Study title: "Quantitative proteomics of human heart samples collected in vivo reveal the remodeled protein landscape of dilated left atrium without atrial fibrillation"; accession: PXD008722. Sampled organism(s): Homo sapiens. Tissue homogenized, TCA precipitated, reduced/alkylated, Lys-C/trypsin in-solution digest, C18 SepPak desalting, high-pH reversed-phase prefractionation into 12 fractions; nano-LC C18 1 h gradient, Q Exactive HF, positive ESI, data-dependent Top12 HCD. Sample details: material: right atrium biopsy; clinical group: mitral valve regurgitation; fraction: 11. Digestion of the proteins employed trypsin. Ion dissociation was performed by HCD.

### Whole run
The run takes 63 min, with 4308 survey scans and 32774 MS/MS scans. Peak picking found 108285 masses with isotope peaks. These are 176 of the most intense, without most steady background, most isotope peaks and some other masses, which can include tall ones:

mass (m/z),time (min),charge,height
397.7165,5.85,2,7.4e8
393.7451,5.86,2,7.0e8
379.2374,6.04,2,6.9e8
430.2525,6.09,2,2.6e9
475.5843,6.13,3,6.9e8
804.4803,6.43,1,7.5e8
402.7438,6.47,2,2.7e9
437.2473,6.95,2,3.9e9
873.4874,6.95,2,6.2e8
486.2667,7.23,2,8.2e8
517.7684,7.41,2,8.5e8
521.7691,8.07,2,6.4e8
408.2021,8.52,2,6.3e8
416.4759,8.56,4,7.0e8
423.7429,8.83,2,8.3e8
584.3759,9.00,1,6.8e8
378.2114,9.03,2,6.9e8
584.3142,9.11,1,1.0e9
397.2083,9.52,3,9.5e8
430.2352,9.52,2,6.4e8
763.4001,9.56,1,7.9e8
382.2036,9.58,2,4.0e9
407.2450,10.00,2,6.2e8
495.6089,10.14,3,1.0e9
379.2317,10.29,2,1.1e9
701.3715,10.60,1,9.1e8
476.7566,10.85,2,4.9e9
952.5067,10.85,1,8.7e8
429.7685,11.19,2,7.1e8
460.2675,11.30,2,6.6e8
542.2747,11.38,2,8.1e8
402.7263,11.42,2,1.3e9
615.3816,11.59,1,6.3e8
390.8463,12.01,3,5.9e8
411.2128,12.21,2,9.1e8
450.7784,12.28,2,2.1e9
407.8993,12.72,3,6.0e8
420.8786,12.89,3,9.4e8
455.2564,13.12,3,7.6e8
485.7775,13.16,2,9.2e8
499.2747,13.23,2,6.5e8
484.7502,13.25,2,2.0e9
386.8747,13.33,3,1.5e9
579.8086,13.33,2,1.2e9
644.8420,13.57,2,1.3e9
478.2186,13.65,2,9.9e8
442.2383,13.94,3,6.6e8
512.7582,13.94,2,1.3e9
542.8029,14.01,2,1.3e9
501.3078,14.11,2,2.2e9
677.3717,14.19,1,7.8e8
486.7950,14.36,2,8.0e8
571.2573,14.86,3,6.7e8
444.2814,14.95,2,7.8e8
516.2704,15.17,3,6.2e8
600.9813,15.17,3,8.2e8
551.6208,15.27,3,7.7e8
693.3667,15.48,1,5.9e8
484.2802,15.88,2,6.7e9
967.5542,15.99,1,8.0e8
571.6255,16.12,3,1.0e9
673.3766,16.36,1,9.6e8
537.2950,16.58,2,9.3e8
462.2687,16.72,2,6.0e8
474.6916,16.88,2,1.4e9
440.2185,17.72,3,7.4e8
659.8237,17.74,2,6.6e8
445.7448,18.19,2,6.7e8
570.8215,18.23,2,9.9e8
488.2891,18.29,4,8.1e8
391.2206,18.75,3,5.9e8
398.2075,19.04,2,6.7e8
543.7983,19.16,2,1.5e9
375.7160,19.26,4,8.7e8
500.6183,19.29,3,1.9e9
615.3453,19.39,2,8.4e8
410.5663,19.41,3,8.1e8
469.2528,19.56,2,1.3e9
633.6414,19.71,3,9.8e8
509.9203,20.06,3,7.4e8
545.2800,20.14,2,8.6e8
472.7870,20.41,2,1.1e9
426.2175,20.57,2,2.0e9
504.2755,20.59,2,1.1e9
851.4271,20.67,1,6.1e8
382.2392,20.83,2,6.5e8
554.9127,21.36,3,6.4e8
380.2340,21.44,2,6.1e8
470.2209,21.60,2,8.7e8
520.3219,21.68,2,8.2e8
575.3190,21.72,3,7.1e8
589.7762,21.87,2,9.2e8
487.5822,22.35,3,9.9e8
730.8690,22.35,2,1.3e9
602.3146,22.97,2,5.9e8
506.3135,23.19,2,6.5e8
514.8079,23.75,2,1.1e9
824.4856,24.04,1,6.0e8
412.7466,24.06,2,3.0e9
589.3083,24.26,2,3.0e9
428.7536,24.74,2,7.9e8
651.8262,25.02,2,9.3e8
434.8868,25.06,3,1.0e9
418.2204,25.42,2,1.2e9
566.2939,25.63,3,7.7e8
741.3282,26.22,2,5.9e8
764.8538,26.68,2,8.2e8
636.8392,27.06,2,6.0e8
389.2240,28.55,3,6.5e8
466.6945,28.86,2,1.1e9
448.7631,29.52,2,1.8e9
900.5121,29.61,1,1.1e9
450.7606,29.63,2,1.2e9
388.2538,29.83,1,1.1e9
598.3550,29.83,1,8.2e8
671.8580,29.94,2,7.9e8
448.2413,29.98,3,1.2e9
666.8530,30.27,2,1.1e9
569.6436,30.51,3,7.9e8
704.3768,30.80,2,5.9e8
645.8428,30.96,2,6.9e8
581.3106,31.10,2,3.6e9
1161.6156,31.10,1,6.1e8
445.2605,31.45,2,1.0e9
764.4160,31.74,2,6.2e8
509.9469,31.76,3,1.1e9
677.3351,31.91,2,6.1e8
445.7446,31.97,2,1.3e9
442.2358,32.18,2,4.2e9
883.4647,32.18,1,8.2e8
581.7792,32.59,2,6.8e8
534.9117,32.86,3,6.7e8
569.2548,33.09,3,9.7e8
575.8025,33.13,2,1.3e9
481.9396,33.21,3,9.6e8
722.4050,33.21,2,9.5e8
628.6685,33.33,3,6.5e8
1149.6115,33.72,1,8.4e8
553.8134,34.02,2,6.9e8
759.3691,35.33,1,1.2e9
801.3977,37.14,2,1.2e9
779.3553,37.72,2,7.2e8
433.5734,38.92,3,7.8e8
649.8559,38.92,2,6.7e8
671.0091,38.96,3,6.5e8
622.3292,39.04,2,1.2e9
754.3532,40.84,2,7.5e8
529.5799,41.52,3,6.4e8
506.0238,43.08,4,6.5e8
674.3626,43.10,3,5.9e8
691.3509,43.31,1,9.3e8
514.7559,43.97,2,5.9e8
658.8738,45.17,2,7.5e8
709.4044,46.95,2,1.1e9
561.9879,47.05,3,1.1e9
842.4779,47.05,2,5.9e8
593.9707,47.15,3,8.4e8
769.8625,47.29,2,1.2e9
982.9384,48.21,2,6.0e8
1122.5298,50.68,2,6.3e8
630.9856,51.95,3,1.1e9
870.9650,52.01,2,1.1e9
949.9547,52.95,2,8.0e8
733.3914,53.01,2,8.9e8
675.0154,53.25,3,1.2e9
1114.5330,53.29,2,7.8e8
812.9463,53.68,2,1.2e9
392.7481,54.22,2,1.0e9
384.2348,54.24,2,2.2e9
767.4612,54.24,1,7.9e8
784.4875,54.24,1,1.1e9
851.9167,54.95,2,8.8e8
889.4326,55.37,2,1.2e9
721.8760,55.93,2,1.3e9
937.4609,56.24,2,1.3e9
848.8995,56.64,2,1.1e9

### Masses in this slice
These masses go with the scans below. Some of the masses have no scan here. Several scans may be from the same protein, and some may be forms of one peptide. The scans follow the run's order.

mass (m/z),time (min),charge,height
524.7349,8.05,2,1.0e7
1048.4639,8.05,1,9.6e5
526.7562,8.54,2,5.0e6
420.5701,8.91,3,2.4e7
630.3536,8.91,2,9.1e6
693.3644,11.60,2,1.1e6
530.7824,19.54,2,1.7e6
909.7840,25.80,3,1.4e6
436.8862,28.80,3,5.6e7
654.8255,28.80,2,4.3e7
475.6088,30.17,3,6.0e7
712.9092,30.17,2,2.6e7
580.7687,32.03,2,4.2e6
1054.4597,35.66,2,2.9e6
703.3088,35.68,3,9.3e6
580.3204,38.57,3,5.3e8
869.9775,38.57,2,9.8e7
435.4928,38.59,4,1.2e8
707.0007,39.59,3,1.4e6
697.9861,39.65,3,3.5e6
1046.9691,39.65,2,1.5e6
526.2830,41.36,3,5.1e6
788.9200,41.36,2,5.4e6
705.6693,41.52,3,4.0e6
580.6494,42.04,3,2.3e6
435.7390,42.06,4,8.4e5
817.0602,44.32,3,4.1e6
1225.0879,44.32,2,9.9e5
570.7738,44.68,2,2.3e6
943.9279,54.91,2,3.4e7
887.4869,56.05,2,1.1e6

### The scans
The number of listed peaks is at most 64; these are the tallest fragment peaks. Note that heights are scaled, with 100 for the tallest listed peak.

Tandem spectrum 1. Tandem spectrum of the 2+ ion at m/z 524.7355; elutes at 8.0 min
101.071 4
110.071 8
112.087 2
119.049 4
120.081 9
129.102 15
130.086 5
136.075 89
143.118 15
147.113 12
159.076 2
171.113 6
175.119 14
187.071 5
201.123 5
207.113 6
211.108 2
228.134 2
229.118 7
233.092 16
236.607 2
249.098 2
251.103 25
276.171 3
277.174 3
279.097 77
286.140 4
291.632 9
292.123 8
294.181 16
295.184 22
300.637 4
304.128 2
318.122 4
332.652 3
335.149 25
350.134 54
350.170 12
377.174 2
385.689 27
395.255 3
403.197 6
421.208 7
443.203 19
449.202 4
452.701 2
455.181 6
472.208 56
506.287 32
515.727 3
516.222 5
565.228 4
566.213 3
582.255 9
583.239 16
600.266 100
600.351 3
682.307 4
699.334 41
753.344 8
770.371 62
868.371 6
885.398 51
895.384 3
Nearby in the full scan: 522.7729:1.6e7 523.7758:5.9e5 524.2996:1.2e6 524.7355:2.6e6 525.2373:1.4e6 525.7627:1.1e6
Matched peaks:
y1 175.119
y2 335.149
y3 472.208
y4 600.266
y4++ 300.637
y5 699.334
y5++ 350.170
y6 770.371
y6++ 385.689
y7 885.398
y7++ 443.203
b2 279.097
b3 350.134
b4 449.202
y2-NH3 318.122
y3-NH3 455.181
y4-H2O 582.255
y4-NH3 583.239
y4-NH3++ 292.123
y5-NH3 682.307
y6-NH3 753.344
y6-NH3++ 377.174
y7-NH3 868.371
a2 251.103
a4 421.208
parent-H2O++ 515.727
parent-NH3++ 516.222
internal AV-CO 143.118
internal DA-CO 159.076
internal AV 171.113
internal DA 187.071
internal VQ 228.134
internal DAV 286.140
immonium Q 101.071
immonium H 110.071
immonium R-NH3 112.087
immonium Y 136.075
Top candidate: YDAVQHC(cam)R
Assignment confidence: 99%
Source protein: Choline-phosphate cytidylyltransferase A (PCYT1A, P49585)

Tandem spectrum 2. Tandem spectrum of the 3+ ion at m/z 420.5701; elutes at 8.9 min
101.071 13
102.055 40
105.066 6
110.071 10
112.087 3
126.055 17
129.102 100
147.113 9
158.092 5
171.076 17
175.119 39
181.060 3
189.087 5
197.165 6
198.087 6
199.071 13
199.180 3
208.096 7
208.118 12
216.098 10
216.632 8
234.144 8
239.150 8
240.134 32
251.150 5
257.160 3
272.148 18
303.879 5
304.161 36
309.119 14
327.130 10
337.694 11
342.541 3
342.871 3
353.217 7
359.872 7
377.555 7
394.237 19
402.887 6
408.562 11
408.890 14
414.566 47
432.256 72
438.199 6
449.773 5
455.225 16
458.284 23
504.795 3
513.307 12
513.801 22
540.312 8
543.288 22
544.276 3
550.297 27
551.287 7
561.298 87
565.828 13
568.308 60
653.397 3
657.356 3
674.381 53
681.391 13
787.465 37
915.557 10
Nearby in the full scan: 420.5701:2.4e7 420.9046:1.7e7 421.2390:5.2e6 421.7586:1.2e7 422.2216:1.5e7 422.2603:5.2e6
Matched peaks:
y1 175.119
y2 304.161
y3 432.256
y3++ 216.632
y4 561.298
y5 674.381
y5++ 337.694
y6 787.465
y6++ 394.237
y7 915.557
y7++ 458.284
y9++ 565.828
y9+++ 377.555
y1-NH3 158.092
y3-NH3++ 208.118
y4-H2O 543.288
y4-NH3 544.276
y4-H2O++ 272.148
y5-NH3 657.356
y7-NH3++ 449.773
y8-H2O++ 513.307
y8-NH3++ 513.801
b2-H2O 199.071
b3-H2O 327.130
b4-H2O 455.225
b5-H2O 568.308
b6-H2O 681.391
a1 102.055
a2 189.087
parent-H2O+++ 414.566
internal SQ-H2O 198.087
internal SQ 216.098
internal QK 257.160
immonium Q 101.071
immonium R-NH3 112.087
Top candidate: ESQKLLEKER
Assignment confidence: 99%
Source protein: Leiomodin-2 (LMOD2, Q6P5Q4)

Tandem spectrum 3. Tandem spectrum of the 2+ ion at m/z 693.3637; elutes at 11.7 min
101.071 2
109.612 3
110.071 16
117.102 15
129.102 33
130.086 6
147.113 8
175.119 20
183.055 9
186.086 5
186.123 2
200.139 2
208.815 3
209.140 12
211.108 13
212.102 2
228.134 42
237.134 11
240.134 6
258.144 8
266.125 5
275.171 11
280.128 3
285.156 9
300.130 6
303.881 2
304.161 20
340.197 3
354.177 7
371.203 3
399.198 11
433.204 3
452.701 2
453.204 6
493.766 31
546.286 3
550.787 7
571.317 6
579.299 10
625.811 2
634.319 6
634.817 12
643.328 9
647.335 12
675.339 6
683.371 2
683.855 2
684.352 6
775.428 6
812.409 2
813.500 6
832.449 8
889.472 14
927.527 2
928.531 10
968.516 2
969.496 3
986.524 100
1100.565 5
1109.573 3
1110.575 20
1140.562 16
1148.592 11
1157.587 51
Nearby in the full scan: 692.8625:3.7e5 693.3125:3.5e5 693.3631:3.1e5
Matched peaks:
y1 175.119
y2 304.161
y3 433.204
y4 546.286
y5 647.335
y6 775.428
y7 832.449
y8 889.472
y9 986.524
y9++ 493.766
y10 1100.565
y10++ 550.787
y11 1157.587
y11++ 579.299
y12++ 643.328
b2 228.134
b3 285.156
b4 399.198
y9-H2O 968.516
y9-NH3 969.496
y11-NH3 1140.562
y12-H2O++ 634.319
y12-NH3++ 634.817
b2-NH3 211.108
a2 200.139
a4 371.203
parent-H2O++ 683.855
parent-NH3++ 684.352
internal QG 186.086
internal GK 186.123
internal NP 212.102
internal QGN 300.130
internal PGGK 340.197
immonium Q 101.071
Top candidate: VQGNPGGKTLEER isolated at M+1
Assignment confidence: 99%
Source protein: Lipoma-preferred partner (LPP, Q93052)

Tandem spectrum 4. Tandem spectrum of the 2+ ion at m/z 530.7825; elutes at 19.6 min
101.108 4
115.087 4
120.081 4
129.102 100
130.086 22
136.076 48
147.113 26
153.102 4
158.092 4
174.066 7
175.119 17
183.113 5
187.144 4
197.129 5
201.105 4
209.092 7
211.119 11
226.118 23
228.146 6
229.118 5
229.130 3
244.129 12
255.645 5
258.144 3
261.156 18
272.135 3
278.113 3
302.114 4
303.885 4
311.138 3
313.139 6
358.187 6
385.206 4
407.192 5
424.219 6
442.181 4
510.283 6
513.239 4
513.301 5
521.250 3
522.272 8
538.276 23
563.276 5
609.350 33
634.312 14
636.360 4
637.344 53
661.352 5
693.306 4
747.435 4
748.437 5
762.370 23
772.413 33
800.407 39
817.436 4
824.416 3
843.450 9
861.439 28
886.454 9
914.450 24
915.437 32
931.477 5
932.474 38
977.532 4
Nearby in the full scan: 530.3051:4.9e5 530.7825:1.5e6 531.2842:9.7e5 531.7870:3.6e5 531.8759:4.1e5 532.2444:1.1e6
Matched peaks:
y1 147.113
y2 261.156
y3 424.219
b2 228.146
b4 538.276
b5 637.344
b6 800.407
b7 914.450
y1-H2O 129.102
y1-NH3 130.086
y2-NH3 244.129
y3-NH3 407.192
b2-NH3 211.119
b3-NH3 358.187
b4-NH3 521.250
a4 510.283
a5 609.350
a6 772.413
a7 886.454
parent-NH3++ 522.272
immonium K 101.108
immonium F 120.081
immonium Y 136.076
Top candidate: ARFYVYNK
Assignment confidence: 98%
Source protein: Serine beta-lactamase-like protein LACTB, mitochondrial (LACTB, P83111)

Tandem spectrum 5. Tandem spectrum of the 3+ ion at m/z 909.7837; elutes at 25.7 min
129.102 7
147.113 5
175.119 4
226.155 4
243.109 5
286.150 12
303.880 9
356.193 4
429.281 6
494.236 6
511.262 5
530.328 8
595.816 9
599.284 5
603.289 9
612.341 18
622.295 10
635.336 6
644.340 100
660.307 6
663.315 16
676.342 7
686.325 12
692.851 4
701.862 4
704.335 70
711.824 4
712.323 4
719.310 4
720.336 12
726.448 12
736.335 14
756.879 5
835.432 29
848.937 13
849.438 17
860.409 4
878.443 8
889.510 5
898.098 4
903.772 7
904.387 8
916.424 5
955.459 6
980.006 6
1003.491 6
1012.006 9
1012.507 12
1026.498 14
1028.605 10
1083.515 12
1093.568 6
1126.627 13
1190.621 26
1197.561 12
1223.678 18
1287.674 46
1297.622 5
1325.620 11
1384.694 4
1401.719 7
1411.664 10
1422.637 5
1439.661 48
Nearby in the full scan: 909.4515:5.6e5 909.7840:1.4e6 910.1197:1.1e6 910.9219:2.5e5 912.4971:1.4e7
Matched peaks:
y1 147.113
y4 429.281
y5 530.328
y7 726.448
y8 889.510
y10 1093.568
y11 1190.621
y11++ 595.816
y12 1287.674
y12++ 644.340
y13 1401.719
y20++ 1012.006
b2 286.150
b5 603.289
b6 704.335
b9 955.459
b10 1026.498
b11 1083.515
b12 1197.561
b12++ 599.284
b13 1325.620
b13++ 663.315
b14 1439.661
b14++ 720.336
y1-H2O 129.102
y11-CH4SO 1126.627
y12-CH4SO 1223.678
y12-CH4SO++ 612.341
y12-H2O++ 635.336
y13-NH3 1384.694
y13-NH3++ 692.851
y14-NH3++ 756.879
y20-CH4SO++ 980.006
y20-NH3++ 1003.491
b6-H2O 686.325
b14-NH3 1422.637
b14-NH3++ 711.824
a6 676.342
a13 1297.622
a14 1411.664
parent-NH3+++ 903.772
internal PK 226.155
internal NQ 243.109
internal PPGAGN 494.236
b14-NH3++ 13C 712.323
y20++ 13C 1012.507
Top candidate: REPGYTPPGAGNQNPPGM(ox)YPVTGPKK isolated at M+1
Assignment confidence: 95%
Source protein: Lipoma-preferred partner (LPP, Q93052)

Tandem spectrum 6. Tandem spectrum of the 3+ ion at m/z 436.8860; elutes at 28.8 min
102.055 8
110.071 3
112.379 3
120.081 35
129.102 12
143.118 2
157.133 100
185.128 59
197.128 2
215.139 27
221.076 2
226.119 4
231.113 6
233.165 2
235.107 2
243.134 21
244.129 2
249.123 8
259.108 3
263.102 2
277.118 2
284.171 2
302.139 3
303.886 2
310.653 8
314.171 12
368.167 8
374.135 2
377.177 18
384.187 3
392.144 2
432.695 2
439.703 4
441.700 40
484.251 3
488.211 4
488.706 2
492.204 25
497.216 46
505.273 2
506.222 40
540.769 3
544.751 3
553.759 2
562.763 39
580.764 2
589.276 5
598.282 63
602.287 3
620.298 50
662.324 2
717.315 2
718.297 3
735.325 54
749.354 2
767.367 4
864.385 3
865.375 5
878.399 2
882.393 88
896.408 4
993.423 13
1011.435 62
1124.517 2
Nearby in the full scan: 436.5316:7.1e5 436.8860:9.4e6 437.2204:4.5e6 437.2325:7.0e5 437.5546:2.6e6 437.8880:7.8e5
Matched peaks:
y2 221.076
y3 377.177
y4 492.204
y5 620.298
y5++ 310.653
y6 735.325
y6++ 368.167
y7 882.393
y7++ 441.700
y8 1011.435
y8++ 506.222
y9 1124.517
y9++ 562.763
y10++ 598.282
b2 185.128
y5-H2O 602.287
y5-NH3++ 302.139
y6-H2O 717.315
y6-NH3 718.297
y7-H2O 864.385
y7-NH3 865.375
y7-H2O++ 432.695
y8-H2O 993.423
y8-H2O++ 497.216
y9-H2O++ 553.759
y10-H2O++ 589.276
a2 157.133
internal LE-CO 215.139
internal FD-CO 235.107
internal LE 243.134
internal DK 244.129
internal EF-CO 249.123
internal EF-H2O 259.108
internal FD 263.102
internal EF 277.118
internal ALE 314.171
internal EFD-H2O 374.135
internal EFD 392.144
immonium E 102.055
immonium F 120.081
Top candidate: IALEFDKDRSD
Assignment confidence: 99%
Source protein: Serine beta-lactamase-like protein LACTB, mitochondrial (LACTB, P83111)

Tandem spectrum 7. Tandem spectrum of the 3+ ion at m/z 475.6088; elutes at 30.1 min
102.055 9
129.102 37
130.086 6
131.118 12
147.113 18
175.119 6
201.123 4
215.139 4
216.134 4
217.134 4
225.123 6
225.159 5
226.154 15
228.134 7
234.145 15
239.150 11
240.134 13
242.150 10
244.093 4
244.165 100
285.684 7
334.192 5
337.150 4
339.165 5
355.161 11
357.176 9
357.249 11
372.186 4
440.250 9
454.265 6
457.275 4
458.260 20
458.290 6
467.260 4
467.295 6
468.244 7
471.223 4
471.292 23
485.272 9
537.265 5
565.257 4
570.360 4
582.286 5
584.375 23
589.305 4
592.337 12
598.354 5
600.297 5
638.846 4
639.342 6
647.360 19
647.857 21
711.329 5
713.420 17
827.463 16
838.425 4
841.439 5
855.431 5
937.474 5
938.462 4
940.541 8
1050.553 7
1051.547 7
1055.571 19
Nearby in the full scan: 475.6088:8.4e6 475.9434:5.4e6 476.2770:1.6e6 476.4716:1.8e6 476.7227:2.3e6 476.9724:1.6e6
Matched peaks:
y1 147.113
y2 244.165
y3 357.249
y4 471.292
y5 584.375
y6 713.420
y7 827.463
y8 940.541
y9 1055.571
y10++ 592.337
b2 242.150
b4 485.272
b5 598.354
b7 841.439
y1-H2O 129.102
y1-NH3 130.086
y2-H2O 226.154
y4-NH3 454.265
y11-H2O++ 647.360
y11-NH3++ 647.857
b2-NH3 225.123
b4-H2O 467.260
b4-NH3 468.244
b9-H2O 1050.553
b9-NH3 1051.547
a4 457.275
a5 570.360
internal IN 228.134
internal NE 244.093
internal INE-H2O 339.165
internal INE 357.176
internal QKD 372.186
immonium E 102.055
Top candidate: IQKDINELNLPK
Assignment confidence: 99%
Source protein: NEDD8-conjugating enzyme Ubc12 (UBE2M, P61081)

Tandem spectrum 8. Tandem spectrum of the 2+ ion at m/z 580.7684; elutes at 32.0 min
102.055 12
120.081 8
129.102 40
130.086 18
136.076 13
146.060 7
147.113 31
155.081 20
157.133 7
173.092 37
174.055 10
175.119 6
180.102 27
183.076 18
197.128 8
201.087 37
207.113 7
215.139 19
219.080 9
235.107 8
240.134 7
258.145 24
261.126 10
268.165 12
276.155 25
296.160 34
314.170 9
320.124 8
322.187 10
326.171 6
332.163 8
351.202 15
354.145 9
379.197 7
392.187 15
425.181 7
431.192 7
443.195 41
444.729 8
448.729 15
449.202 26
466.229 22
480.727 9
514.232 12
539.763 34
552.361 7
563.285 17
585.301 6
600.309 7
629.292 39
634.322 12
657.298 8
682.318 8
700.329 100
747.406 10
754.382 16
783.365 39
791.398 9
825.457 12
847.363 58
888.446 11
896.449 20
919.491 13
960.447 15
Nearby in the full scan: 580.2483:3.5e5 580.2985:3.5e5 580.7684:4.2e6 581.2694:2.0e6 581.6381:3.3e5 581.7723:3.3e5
Matched peaks:
y1 147.113
y2 276.155
y3 466.229
y4 629.292
y5 700.329
y6 847.363
y7 960.447
y7++ 480.727
b2 201.087
b3 314.170
y1-H2O 129.102
y1-NH3 130.086
y2-H2O 258.145
y3-NH3 449.202
y5-H2O 682.318
y6-CH4SO 783.365
y7-CH4SO 896.449
y7-CH4SO++ 448.729
b2-H2O 183.076
b3-H2O 296.160
b4-H2O 443.195
b5-H2O 514.232
a1 102.055
a2 173.092
internal AY-CO 207.113
internal M(ox)A 219.080
internal AY 235.107
internal LM(ox) 261.126
internal W(kyn)E 320.124
internal ALM(ox) 332.163
internal YW(kyn) 354.145
internal AYW(kyn) 425.181
immonium Y 136.076
Top candidate: EALM(ox)AYW(kyn)EK
Assignment confidence: 90%
Source protein: Leiomodin-2 (LMOD2, Q6P5Q4)

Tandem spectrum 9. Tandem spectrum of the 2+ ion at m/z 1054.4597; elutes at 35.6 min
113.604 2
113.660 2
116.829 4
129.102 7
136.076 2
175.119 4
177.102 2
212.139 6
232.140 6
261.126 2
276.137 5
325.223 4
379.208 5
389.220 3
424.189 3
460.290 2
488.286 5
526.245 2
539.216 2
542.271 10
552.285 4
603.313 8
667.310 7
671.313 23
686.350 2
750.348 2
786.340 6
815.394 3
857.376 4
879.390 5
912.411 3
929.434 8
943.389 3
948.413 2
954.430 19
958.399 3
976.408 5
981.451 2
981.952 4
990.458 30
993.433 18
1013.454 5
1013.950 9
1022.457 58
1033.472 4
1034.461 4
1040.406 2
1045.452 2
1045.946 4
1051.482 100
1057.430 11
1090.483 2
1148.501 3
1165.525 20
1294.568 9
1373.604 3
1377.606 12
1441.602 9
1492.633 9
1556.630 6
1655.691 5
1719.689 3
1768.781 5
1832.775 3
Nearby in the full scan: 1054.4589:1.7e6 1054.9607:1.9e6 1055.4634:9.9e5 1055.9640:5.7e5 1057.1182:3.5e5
Matched peaks:
y1 175.119
y2 232.140
y3 379.208
y4 542.271
y5 671.313
y6 786.340
y7 857.376
y8 954.430
y9 1051.482
y9++ 526.245
y10 1165.525
y11 1294.568
y12 1441.602
y13 1556.630
y14 1719.689
y15 1832.775
b2 276.137
b3 389.220
b4 552.285
b5 667.310
b7 943.389
b8 1057.430
y9-H2O 1033.472
y9-NH3 1034.461
y10-NH3 1148.501
y12-CH4SO 1377.606
y13-CH4SO 1492.633
y14-CH4SO 1655.691
y15-CH4SO 1768.781
b2-CH4SO 212.139
b3-CH4SO 325.223
b4-CH4SO 488.286
b5-CH4SO 603.313
b6-CH4SO 750.348
b7-CH4SO 879.390
b8-CH4SO 993.433
b8-NH3 1040.406
b9-CH4SO 1090.483
b12-CH4SO 1373.604
b16-H2O++ 958.399
parent-CH4SO++ 1022.457
parent-H2O++ 1045.452
parent-NH3++ 1045.946
internal M(ox)L 261.126
internal M(ox)LY 424.189
internal M(ox)LYD 539.216
immonium Y 136.076
Top candidate: KM(ox)LYDM(ox)ENPPADEYFGR
Assignment confidence: 99%
Source protein: Lipoma-preferred partner (LPP, Q93052)

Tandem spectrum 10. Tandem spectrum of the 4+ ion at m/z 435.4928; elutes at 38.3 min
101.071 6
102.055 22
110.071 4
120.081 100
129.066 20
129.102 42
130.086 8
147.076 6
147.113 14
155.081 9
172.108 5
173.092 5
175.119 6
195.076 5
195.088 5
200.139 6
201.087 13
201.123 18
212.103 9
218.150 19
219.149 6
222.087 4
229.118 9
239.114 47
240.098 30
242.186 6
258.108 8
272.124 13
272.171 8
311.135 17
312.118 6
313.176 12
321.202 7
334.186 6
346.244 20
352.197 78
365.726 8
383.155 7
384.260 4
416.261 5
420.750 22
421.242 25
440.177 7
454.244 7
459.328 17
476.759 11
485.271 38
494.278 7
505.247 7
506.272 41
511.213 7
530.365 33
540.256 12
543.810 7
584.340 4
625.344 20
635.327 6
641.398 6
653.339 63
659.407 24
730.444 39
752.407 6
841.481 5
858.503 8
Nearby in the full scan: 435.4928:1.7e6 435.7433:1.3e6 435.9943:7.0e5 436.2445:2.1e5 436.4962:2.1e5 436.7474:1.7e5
Matched peaks:
y1 147.113
y2 218.150
y3 346.244
y4 459.328
y5 530.365
y6 659.407
y7 730.444
y7++ 365.726
y8 858.503
y9++ 494.278
y10++ 543.810
b2 239.114
b3 352.197
b5 506.272
b6 653.339
b7 752.407
y1-H2O 129.102
y1-NH3 130.086
y2-H2O 200.139
y2-NH3 201.123
y6-H2O 641.398
y6-H2O++ 321.202
y8-NH3 841.481
y8-H2O++ 420.750
y8-NH3++ 421.242
y9-H2O++ 485.271
b3-H2O 334.186
b6-H2O 635.327
a6 625.344
internal PG 155.081
internal AE-CO 173.092
internal AE 201.087
internal VE 229.118
internal EQ-H2O 240.098
internal LK 242.186
internal EQ 258.108
internal AEA 272.124
internal ALKA 384.260
immonium Q 101.071
immonium E 102.055
immonium H 110.071
immonium F 120.081
Top candidate: THLPGFVEQAEALKAK
Assignment confidence: 99%
Source protein: Peroxiredoxin-5, mitochondrial (PRDX5, P30044)

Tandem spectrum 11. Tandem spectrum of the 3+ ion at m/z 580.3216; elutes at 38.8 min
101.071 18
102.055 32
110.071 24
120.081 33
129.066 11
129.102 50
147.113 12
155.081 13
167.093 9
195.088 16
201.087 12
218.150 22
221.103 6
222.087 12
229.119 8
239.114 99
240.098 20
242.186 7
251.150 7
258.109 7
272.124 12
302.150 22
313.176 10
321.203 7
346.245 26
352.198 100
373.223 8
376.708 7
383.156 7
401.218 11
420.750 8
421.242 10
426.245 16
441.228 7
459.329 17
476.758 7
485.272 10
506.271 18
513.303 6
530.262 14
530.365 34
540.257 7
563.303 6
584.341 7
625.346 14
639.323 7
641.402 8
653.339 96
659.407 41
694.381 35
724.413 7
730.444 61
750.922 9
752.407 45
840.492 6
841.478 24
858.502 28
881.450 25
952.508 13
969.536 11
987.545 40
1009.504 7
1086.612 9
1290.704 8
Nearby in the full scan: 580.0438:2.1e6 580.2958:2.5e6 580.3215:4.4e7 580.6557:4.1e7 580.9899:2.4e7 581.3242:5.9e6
Same neutral mass as scan 10, in a different charge state. The peaks in common include that scan's y1, y2, y3, y4, y5, y6, y7 and y8.
Matched peaks:
y1 147.113
y2 218.150
y3 346.245
y4 459.329
y5 530.365
y6 659.407
y7 730.444
y8 858.502
y9 987.545
y10 1086.612
y12 1290.704
y13++ 694.381
y14++ 750.922
b2 239.114
b3 352.198
b5 506.271
b6 653.339
b7 752.407
b7++ 376.708
b8 881.450
b8++ 441.228
b9 1009.504
y1-H2O 129.102
y6-H2O 641.402
y6-H2O++ 321.203
y8-H2O 840.492
y8-NH3 841.478
y8-H2O++ 420.750
y8-NH3++ 421.242
y9-H2O 969.536
y9-H2O++ 485.272
b2-H2O 221.103
a6 625.346
a7 724.413
internal PG 155.081
internal AE 201.087
internal VE 229.119
internal EQ-H2O 240.098
internal LK 242.186
internal HL 251.150
internal EQ 258.109
internal AEA 272.124
internal PGF 302.150
internal PGFV 401.218
internal PGFVE 530.262
immonium Q 101.071
immonium E 102.055
immonium H 110.071
immonium F 120.081
Top candidate: THLPGFVEQAEALKAK
Assignment confidence: 99%
Source protein: Peroxiredoxin-5, mitochondrial (PRDX5, P30044)

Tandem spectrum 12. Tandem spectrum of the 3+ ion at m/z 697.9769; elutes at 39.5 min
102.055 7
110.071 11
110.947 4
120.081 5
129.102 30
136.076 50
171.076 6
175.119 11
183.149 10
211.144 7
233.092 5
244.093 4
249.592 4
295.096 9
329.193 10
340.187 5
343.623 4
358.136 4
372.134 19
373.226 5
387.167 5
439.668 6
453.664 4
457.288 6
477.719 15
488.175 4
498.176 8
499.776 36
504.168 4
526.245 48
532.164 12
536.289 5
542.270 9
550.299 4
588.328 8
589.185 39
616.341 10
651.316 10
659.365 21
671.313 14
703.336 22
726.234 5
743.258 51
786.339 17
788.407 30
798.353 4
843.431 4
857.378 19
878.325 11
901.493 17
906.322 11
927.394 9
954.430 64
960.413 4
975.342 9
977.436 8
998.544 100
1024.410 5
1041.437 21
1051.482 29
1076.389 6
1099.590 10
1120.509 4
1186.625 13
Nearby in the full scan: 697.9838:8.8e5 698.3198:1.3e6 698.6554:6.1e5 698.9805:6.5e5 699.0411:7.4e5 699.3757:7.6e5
Relative to scan 9, the neutral mass is about 16.00 Da lighter. The peaks in common include that scan's y1, y4, y5, y6, y7, y8, y9 and y9++. Moved by the same mass: that scan's b3 to 373.226, b4 to 536.289, b5 to 651.316, b7 to 927.394, b8 to 1041.437.
Matched peaks:
y1 175.119
y4 542.270
y5 671.313
y6 786.339
y7 857.378
y8 954.430
y8++ 477.719
y9 1051.482
y9++ 526.245
b3 373.226
b4 536.289
b5 651.316
b6 798.353
b7 927.394
b8 1041.437
b8-CH4SO 977.436
b8-NH3 1024.410
immonium E 102.055
immonium F 120.081
immonium Y 136.076
Top candidate: KMLYDM(ox)ENPPADEYFGR
Assignment confidence: 99%
Source protein: Lipoma-preferred partner (LPP, Q93052)

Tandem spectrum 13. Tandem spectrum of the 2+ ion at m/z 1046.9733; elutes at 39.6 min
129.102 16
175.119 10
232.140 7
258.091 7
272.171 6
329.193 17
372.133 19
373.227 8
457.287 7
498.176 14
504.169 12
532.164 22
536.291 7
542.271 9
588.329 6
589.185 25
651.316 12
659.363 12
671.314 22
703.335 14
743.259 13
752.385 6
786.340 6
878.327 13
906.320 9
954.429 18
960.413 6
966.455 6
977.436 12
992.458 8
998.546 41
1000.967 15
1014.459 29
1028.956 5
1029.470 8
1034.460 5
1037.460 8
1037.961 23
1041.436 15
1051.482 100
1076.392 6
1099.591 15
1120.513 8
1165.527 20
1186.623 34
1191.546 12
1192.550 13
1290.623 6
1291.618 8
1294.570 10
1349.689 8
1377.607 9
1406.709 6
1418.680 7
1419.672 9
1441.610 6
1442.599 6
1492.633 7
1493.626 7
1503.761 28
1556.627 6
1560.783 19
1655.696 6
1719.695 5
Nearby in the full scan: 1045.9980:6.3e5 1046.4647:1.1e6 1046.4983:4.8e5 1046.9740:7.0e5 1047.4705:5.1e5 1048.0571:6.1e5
Matched peaks:
y1 175.119
y2 232.140
y4 542.271
y5 671.314
y6 786.340
y8 954.429
y9 1051.482
y10 1165.527
y11 1294.570
y12 1441.610
y13 1556.627
y14 1719.695
b3 373.227
b4 536.291
b5 651.316
b8 1041.436
y9-NH3 1034.460
y12-CH4SO 1377.607
y13-CH4SO 1492.633
y14-CH4SO 1655.696
b8-CH4SO 977.436
parent-CH4SO++ 1014.459
parent-H2O++ 1037.460
parent-H2O++ 13C 1037.961
y13-CH4SO 13C 1493.626
Top candidate: KMLYDM(ox)ENPPADEYFGR isolated at M+1
Assignment confidence: 90%
Source protein: Lipoma-preferred partner (LPP, Q93052)

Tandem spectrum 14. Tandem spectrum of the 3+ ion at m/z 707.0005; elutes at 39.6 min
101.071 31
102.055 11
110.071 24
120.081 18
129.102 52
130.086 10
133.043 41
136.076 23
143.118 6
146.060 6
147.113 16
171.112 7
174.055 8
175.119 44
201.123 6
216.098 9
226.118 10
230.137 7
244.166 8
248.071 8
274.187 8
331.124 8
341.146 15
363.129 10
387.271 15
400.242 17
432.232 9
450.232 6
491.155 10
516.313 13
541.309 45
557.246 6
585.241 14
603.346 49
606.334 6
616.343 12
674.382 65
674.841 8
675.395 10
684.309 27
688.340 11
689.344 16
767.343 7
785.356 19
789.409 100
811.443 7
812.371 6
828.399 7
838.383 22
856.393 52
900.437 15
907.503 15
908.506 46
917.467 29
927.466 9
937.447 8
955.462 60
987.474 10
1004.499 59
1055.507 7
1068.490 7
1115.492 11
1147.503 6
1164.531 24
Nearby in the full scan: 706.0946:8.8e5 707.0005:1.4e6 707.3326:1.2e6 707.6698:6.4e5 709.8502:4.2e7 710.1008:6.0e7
Matched peaks:
y1 175.119
y2 274.187
y3 387.271
y4 516.313
y5 603.346
y6 674.382
y7 789.409
y8 917.467
y9 1004.499
y10 1164.531
b5 585.241
b6 684.309
b7 785.356
b8 856.393
b9 955.462
b10 1115.492
y8-NH3 900.437
y8-H2O++ 450.232
y9-NH3 987.474
y10-NH3 1147.503
b7-H2O 767.343
b8-H2O 838.383
b9-H2O 937.447
a5 557.246
a8 828.399
a9 927.466
internal AV-CO 143.118
internal AV 171.112
internal VT 201.123
internal SQ 216.098
internal C(cam)S 248.071
internal SQD 331.124
internal C(cam)SQD 491.155
immonium Q 101.071
immonium E 102.055
immonium H 110.071
immonium C(cam) 133.043
Top candidate: AW(kyn)DAHVTAVC(cam)SQDASELVR
Assignment confidence: 85%
Source protein: NAD(P)H oxidoreductase RTN4IP1, mitochondrial (RTN4IP1, Q8WWV3)

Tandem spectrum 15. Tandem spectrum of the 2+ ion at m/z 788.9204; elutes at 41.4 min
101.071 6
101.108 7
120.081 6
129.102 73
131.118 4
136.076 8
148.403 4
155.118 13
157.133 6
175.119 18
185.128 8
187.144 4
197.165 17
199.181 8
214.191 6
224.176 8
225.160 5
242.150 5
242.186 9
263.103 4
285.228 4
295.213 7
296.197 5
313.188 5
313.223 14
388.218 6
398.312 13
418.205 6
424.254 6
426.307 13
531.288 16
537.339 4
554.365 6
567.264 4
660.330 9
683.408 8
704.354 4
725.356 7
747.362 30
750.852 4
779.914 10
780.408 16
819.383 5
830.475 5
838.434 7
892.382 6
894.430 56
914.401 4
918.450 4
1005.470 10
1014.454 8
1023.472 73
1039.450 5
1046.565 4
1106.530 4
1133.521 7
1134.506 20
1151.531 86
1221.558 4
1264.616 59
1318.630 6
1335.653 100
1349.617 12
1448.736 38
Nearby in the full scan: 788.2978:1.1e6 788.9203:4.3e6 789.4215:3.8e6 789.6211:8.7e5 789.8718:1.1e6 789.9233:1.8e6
Matched peaks:
y1 175.119
y3 418.205
y4 531.288
y5 660.330
y6 747.362
y7 894.430
y8 1023.472
y9 1151.531
y10 1264.616
y11 1335.653
y12 1448.736
b2 242.186
b3 313.223
b4 426.307
b5 554.365
b6 683.408
b7 830.475
y8-H2O 1005.470
y9-H2O 1133.521
y9-NH3 1134.506
y9-H2O++ 567.264
y11-NH3 1318.630
b2-H2O 224.176
b2-NH3 225.160
b3-H2O 295.213
b3-NH3 296.197
b5-NH3 537.339
a1 101.108
a2 214.191
a3 285.228
a4 398.312
parent-H2O++ 779.914
parent-NH3++ 780.408
internal LA-CO 157.133
internal LA 185.128
internal LQ 242.150
internal ALQ 313.188
immonium Q 101.071
immonium F 120.081
Top candidate: KLALQEFSELNER
Assignment confidence: 99%
Source protein: Serine/threonine-protein kinase MRCK beta (CDC42BPB, Q9Y5S2)
Another precursor seems to contribute: ILGADTSVDLEETGR (2+), giving y6 704.354, y7 819.383, y8 918.450, y10 1106.530, y11 1221.558, y13 1349.617

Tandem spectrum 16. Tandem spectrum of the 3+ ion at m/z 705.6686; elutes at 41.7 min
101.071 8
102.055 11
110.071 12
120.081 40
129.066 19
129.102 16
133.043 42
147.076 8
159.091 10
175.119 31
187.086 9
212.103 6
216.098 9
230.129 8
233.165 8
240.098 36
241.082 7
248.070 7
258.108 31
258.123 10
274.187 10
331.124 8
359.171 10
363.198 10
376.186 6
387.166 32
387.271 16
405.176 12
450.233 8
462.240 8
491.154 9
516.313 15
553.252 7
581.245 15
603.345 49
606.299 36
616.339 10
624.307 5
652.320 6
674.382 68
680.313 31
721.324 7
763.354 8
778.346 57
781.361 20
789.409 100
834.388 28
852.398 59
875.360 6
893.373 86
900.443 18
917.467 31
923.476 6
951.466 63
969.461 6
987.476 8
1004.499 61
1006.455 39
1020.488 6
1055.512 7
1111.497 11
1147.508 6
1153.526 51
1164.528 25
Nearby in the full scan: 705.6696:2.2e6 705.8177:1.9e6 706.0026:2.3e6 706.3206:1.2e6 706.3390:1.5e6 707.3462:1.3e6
Relative to scan 14, the neutral mass is about 4.00 Da lighter. The peaks in common include that scan's y3, y4, y5, y6, y7, y8, y9 and y10. Shifted by that mass: scan 14's b5 to 581.245, b6 to 680.313, b7 to 781.361, b8 to 852.398, b9 to 951.466.
Matched peaks:
y1 175.119
y2 274.187
y3 387.271
y4 516.313
y5 603.345
y6 674.382
y7 789.409
y8 917.467
y9 1004.499
y10 1164.528
b2 258.123
b5 581.245
b6 680.313
b7 781.361
b8 852.398
b9 951.466
b10 1111.497
y8-NH3 900.443
y8-H2O++ 450.233
y9-NH3 987.476
y10-NH3 1147.508
b7-H2O 763.354
b8-H2O 834.388
a2 230.129
a5 553.252
a6 652.320
a9 923.476
internal SQ 216.098
internal C(cam)S 248.070
internal SQD 331.124
internal C(cam)SQD 491.154
immonium Q 101.071
immonium E 102.055
immonium H 110.071
immonium C(cam) 133.043
immonium W 159.091
Top candidate: AWDAHVTAVC(cam)SQDASELVR
Assignment confidence: 99%
Source protein: NAD(P)H oxidoreductase RTN4IP1, mitochondrial (RTN4IP1, Q8WWV3)

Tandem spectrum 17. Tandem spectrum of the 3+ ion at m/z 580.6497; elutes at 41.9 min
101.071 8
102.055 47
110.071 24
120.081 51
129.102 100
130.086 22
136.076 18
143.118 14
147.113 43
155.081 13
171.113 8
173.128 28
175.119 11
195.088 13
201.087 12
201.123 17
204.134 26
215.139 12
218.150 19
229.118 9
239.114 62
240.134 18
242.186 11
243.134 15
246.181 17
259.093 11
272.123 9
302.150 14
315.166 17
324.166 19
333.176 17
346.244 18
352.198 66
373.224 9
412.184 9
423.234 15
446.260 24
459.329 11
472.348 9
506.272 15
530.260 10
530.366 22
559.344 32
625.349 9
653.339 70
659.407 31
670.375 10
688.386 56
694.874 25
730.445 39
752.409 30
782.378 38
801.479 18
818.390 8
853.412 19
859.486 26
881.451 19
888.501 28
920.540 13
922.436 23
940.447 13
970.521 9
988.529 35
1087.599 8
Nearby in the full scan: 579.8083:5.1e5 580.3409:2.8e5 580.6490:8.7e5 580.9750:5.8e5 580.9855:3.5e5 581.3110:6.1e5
Against scan 11, the neutral mass is about 0.98 Da heavier. Shared peaks include scan 11's b8, y1, y2, y3, y4, y5, y6 and y7. Moved by the same mass, divided by the ion's charge: that scan's y8 to 859.486, y9 to 988.529, y10 to 1087.599, y13++ to 694.874.
Matched peaks:
y1 147.113
y2 218.150
y3 346.244
y4 459.329
y5 530.366
y6 659.407
y7 730.445
y8 859.486
y9 988.529
y10 1087.599
y13++ 694.874
b2 239.114
b3 352.198
b5 506.272
b6 653.339
b7 752.409
b8 881.451
y1-H2O 129.102
y1-NH3 130.086
y2-NH3 201.123
y9-H2O 970.521
a6 625.349
internal PG 155.081
internal Q(deam)A 201.087
internal VE 229.118
internal LK 242.186
internal EQ(deam) 259.093
internal AEA 272.123
internal PGF 302.150
internal PGFVE 530.260
immonium E 102.055
immonium H 110.071
immonium F 120.081
Top candidate: THLPGFVEQ(deam)AEALKAK
Assignment confidence: 99%
Source protein: Peroxiredoxin-5, mitochondrial (PRDX5, P30044)

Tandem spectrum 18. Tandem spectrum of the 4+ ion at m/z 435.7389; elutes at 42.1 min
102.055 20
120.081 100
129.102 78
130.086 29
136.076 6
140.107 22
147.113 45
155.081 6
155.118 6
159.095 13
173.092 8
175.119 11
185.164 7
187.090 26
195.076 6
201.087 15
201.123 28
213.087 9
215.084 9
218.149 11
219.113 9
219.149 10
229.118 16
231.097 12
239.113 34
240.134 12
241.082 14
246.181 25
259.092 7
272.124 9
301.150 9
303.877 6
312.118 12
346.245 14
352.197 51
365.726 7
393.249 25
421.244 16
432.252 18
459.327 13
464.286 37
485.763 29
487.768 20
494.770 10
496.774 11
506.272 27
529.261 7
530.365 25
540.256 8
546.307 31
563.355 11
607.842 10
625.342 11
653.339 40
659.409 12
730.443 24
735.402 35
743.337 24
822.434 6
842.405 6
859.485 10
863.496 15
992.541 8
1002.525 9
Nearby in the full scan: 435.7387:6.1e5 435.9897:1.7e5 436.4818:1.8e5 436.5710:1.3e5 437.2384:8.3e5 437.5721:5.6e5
The same neutral mass as scan 17, at another charge and at about the same time. The peaks in common include that scan's y1, y2, y3, y4, y5, y6, y7 and y8.
Matched peaks:
y1 147.113
y2 218.149
y3 346.245
y4 459.327
y5 530.365
y6 659.409
y7 730.443
y7++ 365.726
y8 859.485
y9++ 494.770
b2 239.113
b3 352.197
b5 506.272
b6 653.339
y1-H2O 129.102
y1-NH3 130.086
y2-NH3 201.123
y8-H2O++ 421.244
y9-H2O++ 485.763
a6 625.342
internal PG 155.081
internal Q(deam)A-CO 173.092
internal Q(deam)A 201.087
internal VE 229.118
internal EQ(deam)-CO 231.097
internal EQ(deam)-H2O 241.082
internal EQ(deam) 259.092
internal AEA 272.124
immonium E 102.055
immonium F 120.081
Top candidate: THLPGFVEQ(deam)AEALKAK
Assignment confidence: 99%
Source protein: Peroxiredoxin-5, mitochondrial (PRDX5, P30044)

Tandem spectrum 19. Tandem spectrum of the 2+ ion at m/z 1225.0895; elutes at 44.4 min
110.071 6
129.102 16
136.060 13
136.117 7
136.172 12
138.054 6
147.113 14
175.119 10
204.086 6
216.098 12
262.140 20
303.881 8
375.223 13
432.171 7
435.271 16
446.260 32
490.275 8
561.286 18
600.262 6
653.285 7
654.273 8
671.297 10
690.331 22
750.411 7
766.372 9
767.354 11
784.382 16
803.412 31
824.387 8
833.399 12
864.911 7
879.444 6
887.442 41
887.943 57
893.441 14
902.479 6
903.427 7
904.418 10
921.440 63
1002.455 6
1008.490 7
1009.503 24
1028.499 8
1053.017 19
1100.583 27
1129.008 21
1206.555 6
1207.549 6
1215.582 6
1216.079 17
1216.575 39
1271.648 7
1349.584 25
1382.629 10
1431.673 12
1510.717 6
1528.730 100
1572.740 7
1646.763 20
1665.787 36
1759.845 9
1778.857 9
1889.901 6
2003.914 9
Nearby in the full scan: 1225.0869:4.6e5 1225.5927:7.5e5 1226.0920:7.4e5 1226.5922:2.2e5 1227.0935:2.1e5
Matched peaks:
y1 147.113
y2 262.140
y3 375.223
y4 446.260
y5 561.286
y6 690.331
y7 803.412
y8 902.479
y10 1100.583
y12 1271.648
y13 1431.673
y14 1528.730
y15 1665.787
y15++ 833.399
y16 1778.857
y19++ 1009.503
y20++ 1053.017
b2 216.098
b4 432.171
b6 600.262
b7 671.297
b8 784.382
b9 921.440
b13 1349.584
b16 1646.763
b17 1759.845
b19 2003.914
b19++ 1002.455
y1-H2O 129.102
y14-H2O 1510.717
y15-H2O++ 824.387
b7-H2O 653.285
b7-NH3 654.273
b8-H2O 766.372
b8-NH3 767.354
b9-H2O 903.427
b9-NH3 904.418
a9 893.441
parent-H2O++ 1216.079
parent-NH3++ 1216.575
internal PAAIH 490.275
immonium H 110.071
Top candidate: NTESPAAIHPC(cam)GNPTVIEDALDK
Assignment confidence: 99%
Source protein: Leiomodin-2 (LMOD2, Q6P5Q4)

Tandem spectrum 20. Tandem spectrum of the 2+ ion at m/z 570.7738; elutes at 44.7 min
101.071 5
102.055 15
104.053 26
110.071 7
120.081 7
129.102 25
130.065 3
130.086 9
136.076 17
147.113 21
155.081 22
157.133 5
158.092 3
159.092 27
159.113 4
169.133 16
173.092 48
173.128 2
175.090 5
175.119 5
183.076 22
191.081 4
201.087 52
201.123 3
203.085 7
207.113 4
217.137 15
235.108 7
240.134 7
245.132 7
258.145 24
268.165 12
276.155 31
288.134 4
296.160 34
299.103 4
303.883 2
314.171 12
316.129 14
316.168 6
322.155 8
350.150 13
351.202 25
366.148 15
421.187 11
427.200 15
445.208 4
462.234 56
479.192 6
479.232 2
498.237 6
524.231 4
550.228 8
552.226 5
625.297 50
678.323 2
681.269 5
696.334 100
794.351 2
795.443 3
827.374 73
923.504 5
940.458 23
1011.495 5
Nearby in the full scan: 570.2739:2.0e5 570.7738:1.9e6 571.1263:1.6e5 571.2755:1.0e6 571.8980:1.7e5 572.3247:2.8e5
Relative to scan 8, this peptide measures about 19.99 Da lighter. Recurring here: scan 8's b2, b3, y1 and y2. Moved by the same mass: scan 8's y6 to 827.374, y7 to 940.458.
Matched peaks:
y1 147.113
y2 276.155
y3 462.234
y4 625.297
y5 696.334
y6 827.374
y7 940.458
y8 1011.495
b2 201.087
b3 314.171
b4 445.208
y1-H2O 129.102
y1-NH3 130.086
y2-H2O 258.145
y5-H2O 678.323
b2-H2O 183.076
b3-H2O 296.160
b4-H2O 427.200
b5-H2O 498.237
a1 102.055
a2 173.092
internal MA-CO 175.090
internal MA 203.085
internal AY-CO 207.113
internal LM-CO 217.137
internal AY 235.108
internal LM 245.132
internal WE-CO 288.134
internal WE 316.129
internal ALM 316.168
internal YW-CO 322.155
internal YW 350.150
internal MAY 366.148
internal AYW 421.187
internal YWE 479.192
internal LMAY 479.232
internal AYWE 550.228
internal MAYW 552.226
immonium M 104.053
immonium Y 136.076
immonium W 159.092
Top candidate: EALMAYWEK
Assignment confidence: 99%
Source protein: Leiomodin-2 (LMOD2, Q6P5Q4)

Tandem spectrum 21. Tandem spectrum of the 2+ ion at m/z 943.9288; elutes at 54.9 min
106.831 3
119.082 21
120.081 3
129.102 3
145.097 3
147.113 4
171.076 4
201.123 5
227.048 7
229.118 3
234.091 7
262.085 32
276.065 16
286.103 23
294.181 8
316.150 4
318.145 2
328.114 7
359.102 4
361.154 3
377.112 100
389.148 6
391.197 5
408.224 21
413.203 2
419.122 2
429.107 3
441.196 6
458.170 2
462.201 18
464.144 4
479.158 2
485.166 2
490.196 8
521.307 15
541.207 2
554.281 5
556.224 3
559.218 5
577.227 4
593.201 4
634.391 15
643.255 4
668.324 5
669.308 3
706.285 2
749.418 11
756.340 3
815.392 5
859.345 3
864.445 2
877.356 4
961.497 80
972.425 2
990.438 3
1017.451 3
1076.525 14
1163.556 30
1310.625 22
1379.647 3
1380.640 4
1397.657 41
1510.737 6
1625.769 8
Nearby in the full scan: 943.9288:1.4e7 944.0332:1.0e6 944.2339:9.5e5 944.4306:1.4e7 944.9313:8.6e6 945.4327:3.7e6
Matched peaks:
y1 147.113
y2 294.181
y3 408.224
y4 521.307
y5 634.391
y6 749.418
y7 864.445
y8 961.497
y9 1076.525
y10 1163.556
y11 1310.625
y12 1397.657
y13 1510.737
y14 1625.769
b2 262.085
b3 377.112
b4 490.196
b5 577.227
y1-H2O 129.102
y3-NH3 391.197
y12-H2O 1379.647
y12-NH3 1380.640
b3-H2O 359.102
b5-H2O 559.218
b6-H2O 706.285
a2 234.091
a4 462.201
internal IS 201.123
internal DI 229.118
internal C(cam)D 276.065
internal DIS 316.150
internal DPD 328.114
internal C(cam)DI 389.148
internal PDDL 441.196
internal PDDLL 554.281
internal PDDLLN 668.324
immonium F 120.081
Top candidate: TC(cam)DISFSDPDDLLNFK
Assignment confidence: 99%
Source protein: NEDD8-conjugating enzyme Ubc12 (UBE2M, P61081)

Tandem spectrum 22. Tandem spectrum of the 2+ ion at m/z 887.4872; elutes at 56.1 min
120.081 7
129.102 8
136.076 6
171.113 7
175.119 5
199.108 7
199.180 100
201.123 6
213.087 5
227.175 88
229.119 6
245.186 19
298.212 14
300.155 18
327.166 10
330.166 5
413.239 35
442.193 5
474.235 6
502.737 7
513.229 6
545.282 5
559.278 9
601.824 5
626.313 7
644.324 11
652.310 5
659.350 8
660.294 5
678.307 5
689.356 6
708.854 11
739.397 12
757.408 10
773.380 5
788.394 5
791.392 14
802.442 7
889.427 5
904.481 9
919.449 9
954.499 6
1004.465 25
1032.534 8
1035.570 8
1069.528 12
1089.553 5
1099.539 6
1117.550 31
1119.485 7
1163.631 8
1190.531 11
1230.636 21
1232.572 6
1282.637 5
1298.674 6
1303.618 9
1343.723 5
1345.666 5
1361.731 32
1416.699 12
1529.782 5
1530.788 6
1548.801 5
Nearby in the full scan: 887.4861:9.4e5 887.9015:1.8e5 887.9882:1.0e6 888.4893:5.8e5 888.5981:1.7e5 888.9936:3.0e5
Matched peaks:
y2 245.186
y9 1035.570
y11 1163.631
y13 1361.731
b2 227.175
b3 298.212
b4 413.239
b8 739.397
b14 1416.699
b14++ 708.854
b15 1529.782
y13-H2O 1343.723
a2 199.180
internal PT-CO 171.113
internal PT 199.108
internal DL-CO 201.123
internal DP 213.087
internal DL 229.119
internal LAD 300.155
internal PTGA 327.166
internal TDL 330.166
internal PTGAF 474.235
immonium F 120.081
b15 13C 1530.788
Top candidate: LLADPTGAFGKETDLLL
Assignment confidence: 85%
Source protein: Peroxiredoxin-5, mitochondrial (PRDX5, P30044)

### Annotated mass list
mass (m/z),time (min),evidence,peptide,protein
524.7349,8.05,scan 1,YDAVQHC(cam)R,PCYT1A
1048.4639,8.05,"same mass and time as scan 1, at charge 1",YDAVQHC(cam)R,PCYT1A
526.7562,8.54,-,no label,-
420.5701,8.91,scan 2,ESQKLLEKER,LMOD2
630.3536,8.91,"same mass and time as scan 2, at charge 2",ESQKLLEKER,LMOD2
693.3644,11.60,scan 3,VQGNPGGKTLEER isolated at M+1,LPP
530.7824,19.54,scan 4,ARFYVYNK,LACTB
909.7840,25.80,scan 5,REPGYTPPGAGNQNPPGM(ox)YPVTGPKK isolated at M+1,LPP
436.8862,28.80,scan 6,IALEFDKDRSD,LACTB
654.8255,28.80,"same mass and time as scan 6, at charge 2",IALEFDKDRSD,LACTB
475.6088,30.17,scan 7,IQKDINELNLPK,UBE2M
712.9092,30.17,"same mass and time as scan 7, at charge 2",IQKDINELNLPK,UBE2M
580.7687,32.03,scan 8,EALM(ox)AYW(kyn)EK,LMOD2
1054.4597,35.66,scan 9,KM(ox)LYDM(ox)ENPPADEYFGR,LPP
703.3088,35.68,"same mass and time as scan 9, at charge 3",KM(ox)LYDM(ox)ENPPADEYFGR,LPP
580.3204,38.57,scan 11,THLPGFVEQAEALKAK,PRDX5
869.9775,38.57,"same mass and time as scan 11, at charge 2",THLPGFVEQAEALKAK,PRDX5
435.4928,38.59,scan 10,THLPGFVEQAEALKAK,PRDX5
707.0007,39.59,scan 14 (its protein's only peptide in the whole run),AW(kyn)DAHVTAVC(cam)SQDASELVR,RTN4IP1 (rests on one peptide)
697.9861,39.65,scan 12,KMLYDM(ox)ENPPADEYFGR,LPP
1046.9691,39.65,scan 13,KMLYDM(ox)ENPPADEYFGR isolated at M+1,LPP
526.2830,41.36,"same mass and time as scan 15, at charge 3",KLALQEFSELNER,CDC42BPB
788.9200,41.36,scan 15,KLALQEFSELNER,CDC42BPB
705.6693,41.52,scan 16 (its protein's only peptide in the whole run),AWDAHVTAVC(cam)SQDASELVR,RTN4IP1 (rests on one peptide)
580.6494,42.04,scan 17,THLPGFVEQ(deam)AEALKAK,PRDX5
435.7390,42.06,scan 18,THLPGFVEQ(deam)AEALKAK,PRDX5
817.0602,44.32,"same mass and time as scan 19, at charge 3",NTESPAAIHPC(cam)GNPTVIEDALDK,LMOD2
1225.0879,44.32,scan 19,NTESPAAIHPC(cam)GNPTVIEDALDK,LMOD2
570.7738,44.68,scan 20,EALMAYWEK,LMOD2
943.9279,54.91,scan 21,TC(cam)DISFSDPDDLLNFK,UBE2M
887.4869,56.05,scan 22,LLADPTGAFGKETDLLL,PRDX5

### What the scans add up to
- Scans 2, 8, 19 and 20: 3 peptides of Leiomodin-2 (LMOD2, Q6P5Q4). These scans cover residues 67-85 and 183-205 of its 547 residues.
- Scans 3, 5, 9, 12 and 13: 3 peptides of Lipoma-preferred partner (LPP, Q93052). These scans cover residues 101-113, 328-353 and 399-415 of its 612 residues.
- Scans 4 and 6: 2 peptides of Serine beta-lactamase-like protein LACTB, mitochondrial (LACTB, P83111). These scans cover residues 372-379 and 537-547 of its 547 residues.
- Scans 7 and 21: 2 peptides of NEDD8-conjugating enzyme Ubc12 (UBE2M, P61081). These scans cover residues 34-61 of its 183 residues.
- Scans 10, 11, 17, 18 and 22: 2 peptides of Peroxiredoxin-5, mitochondrial (PRDX5, P30044). These scans cover residues 103-118 and 149-165 of its 214 residues.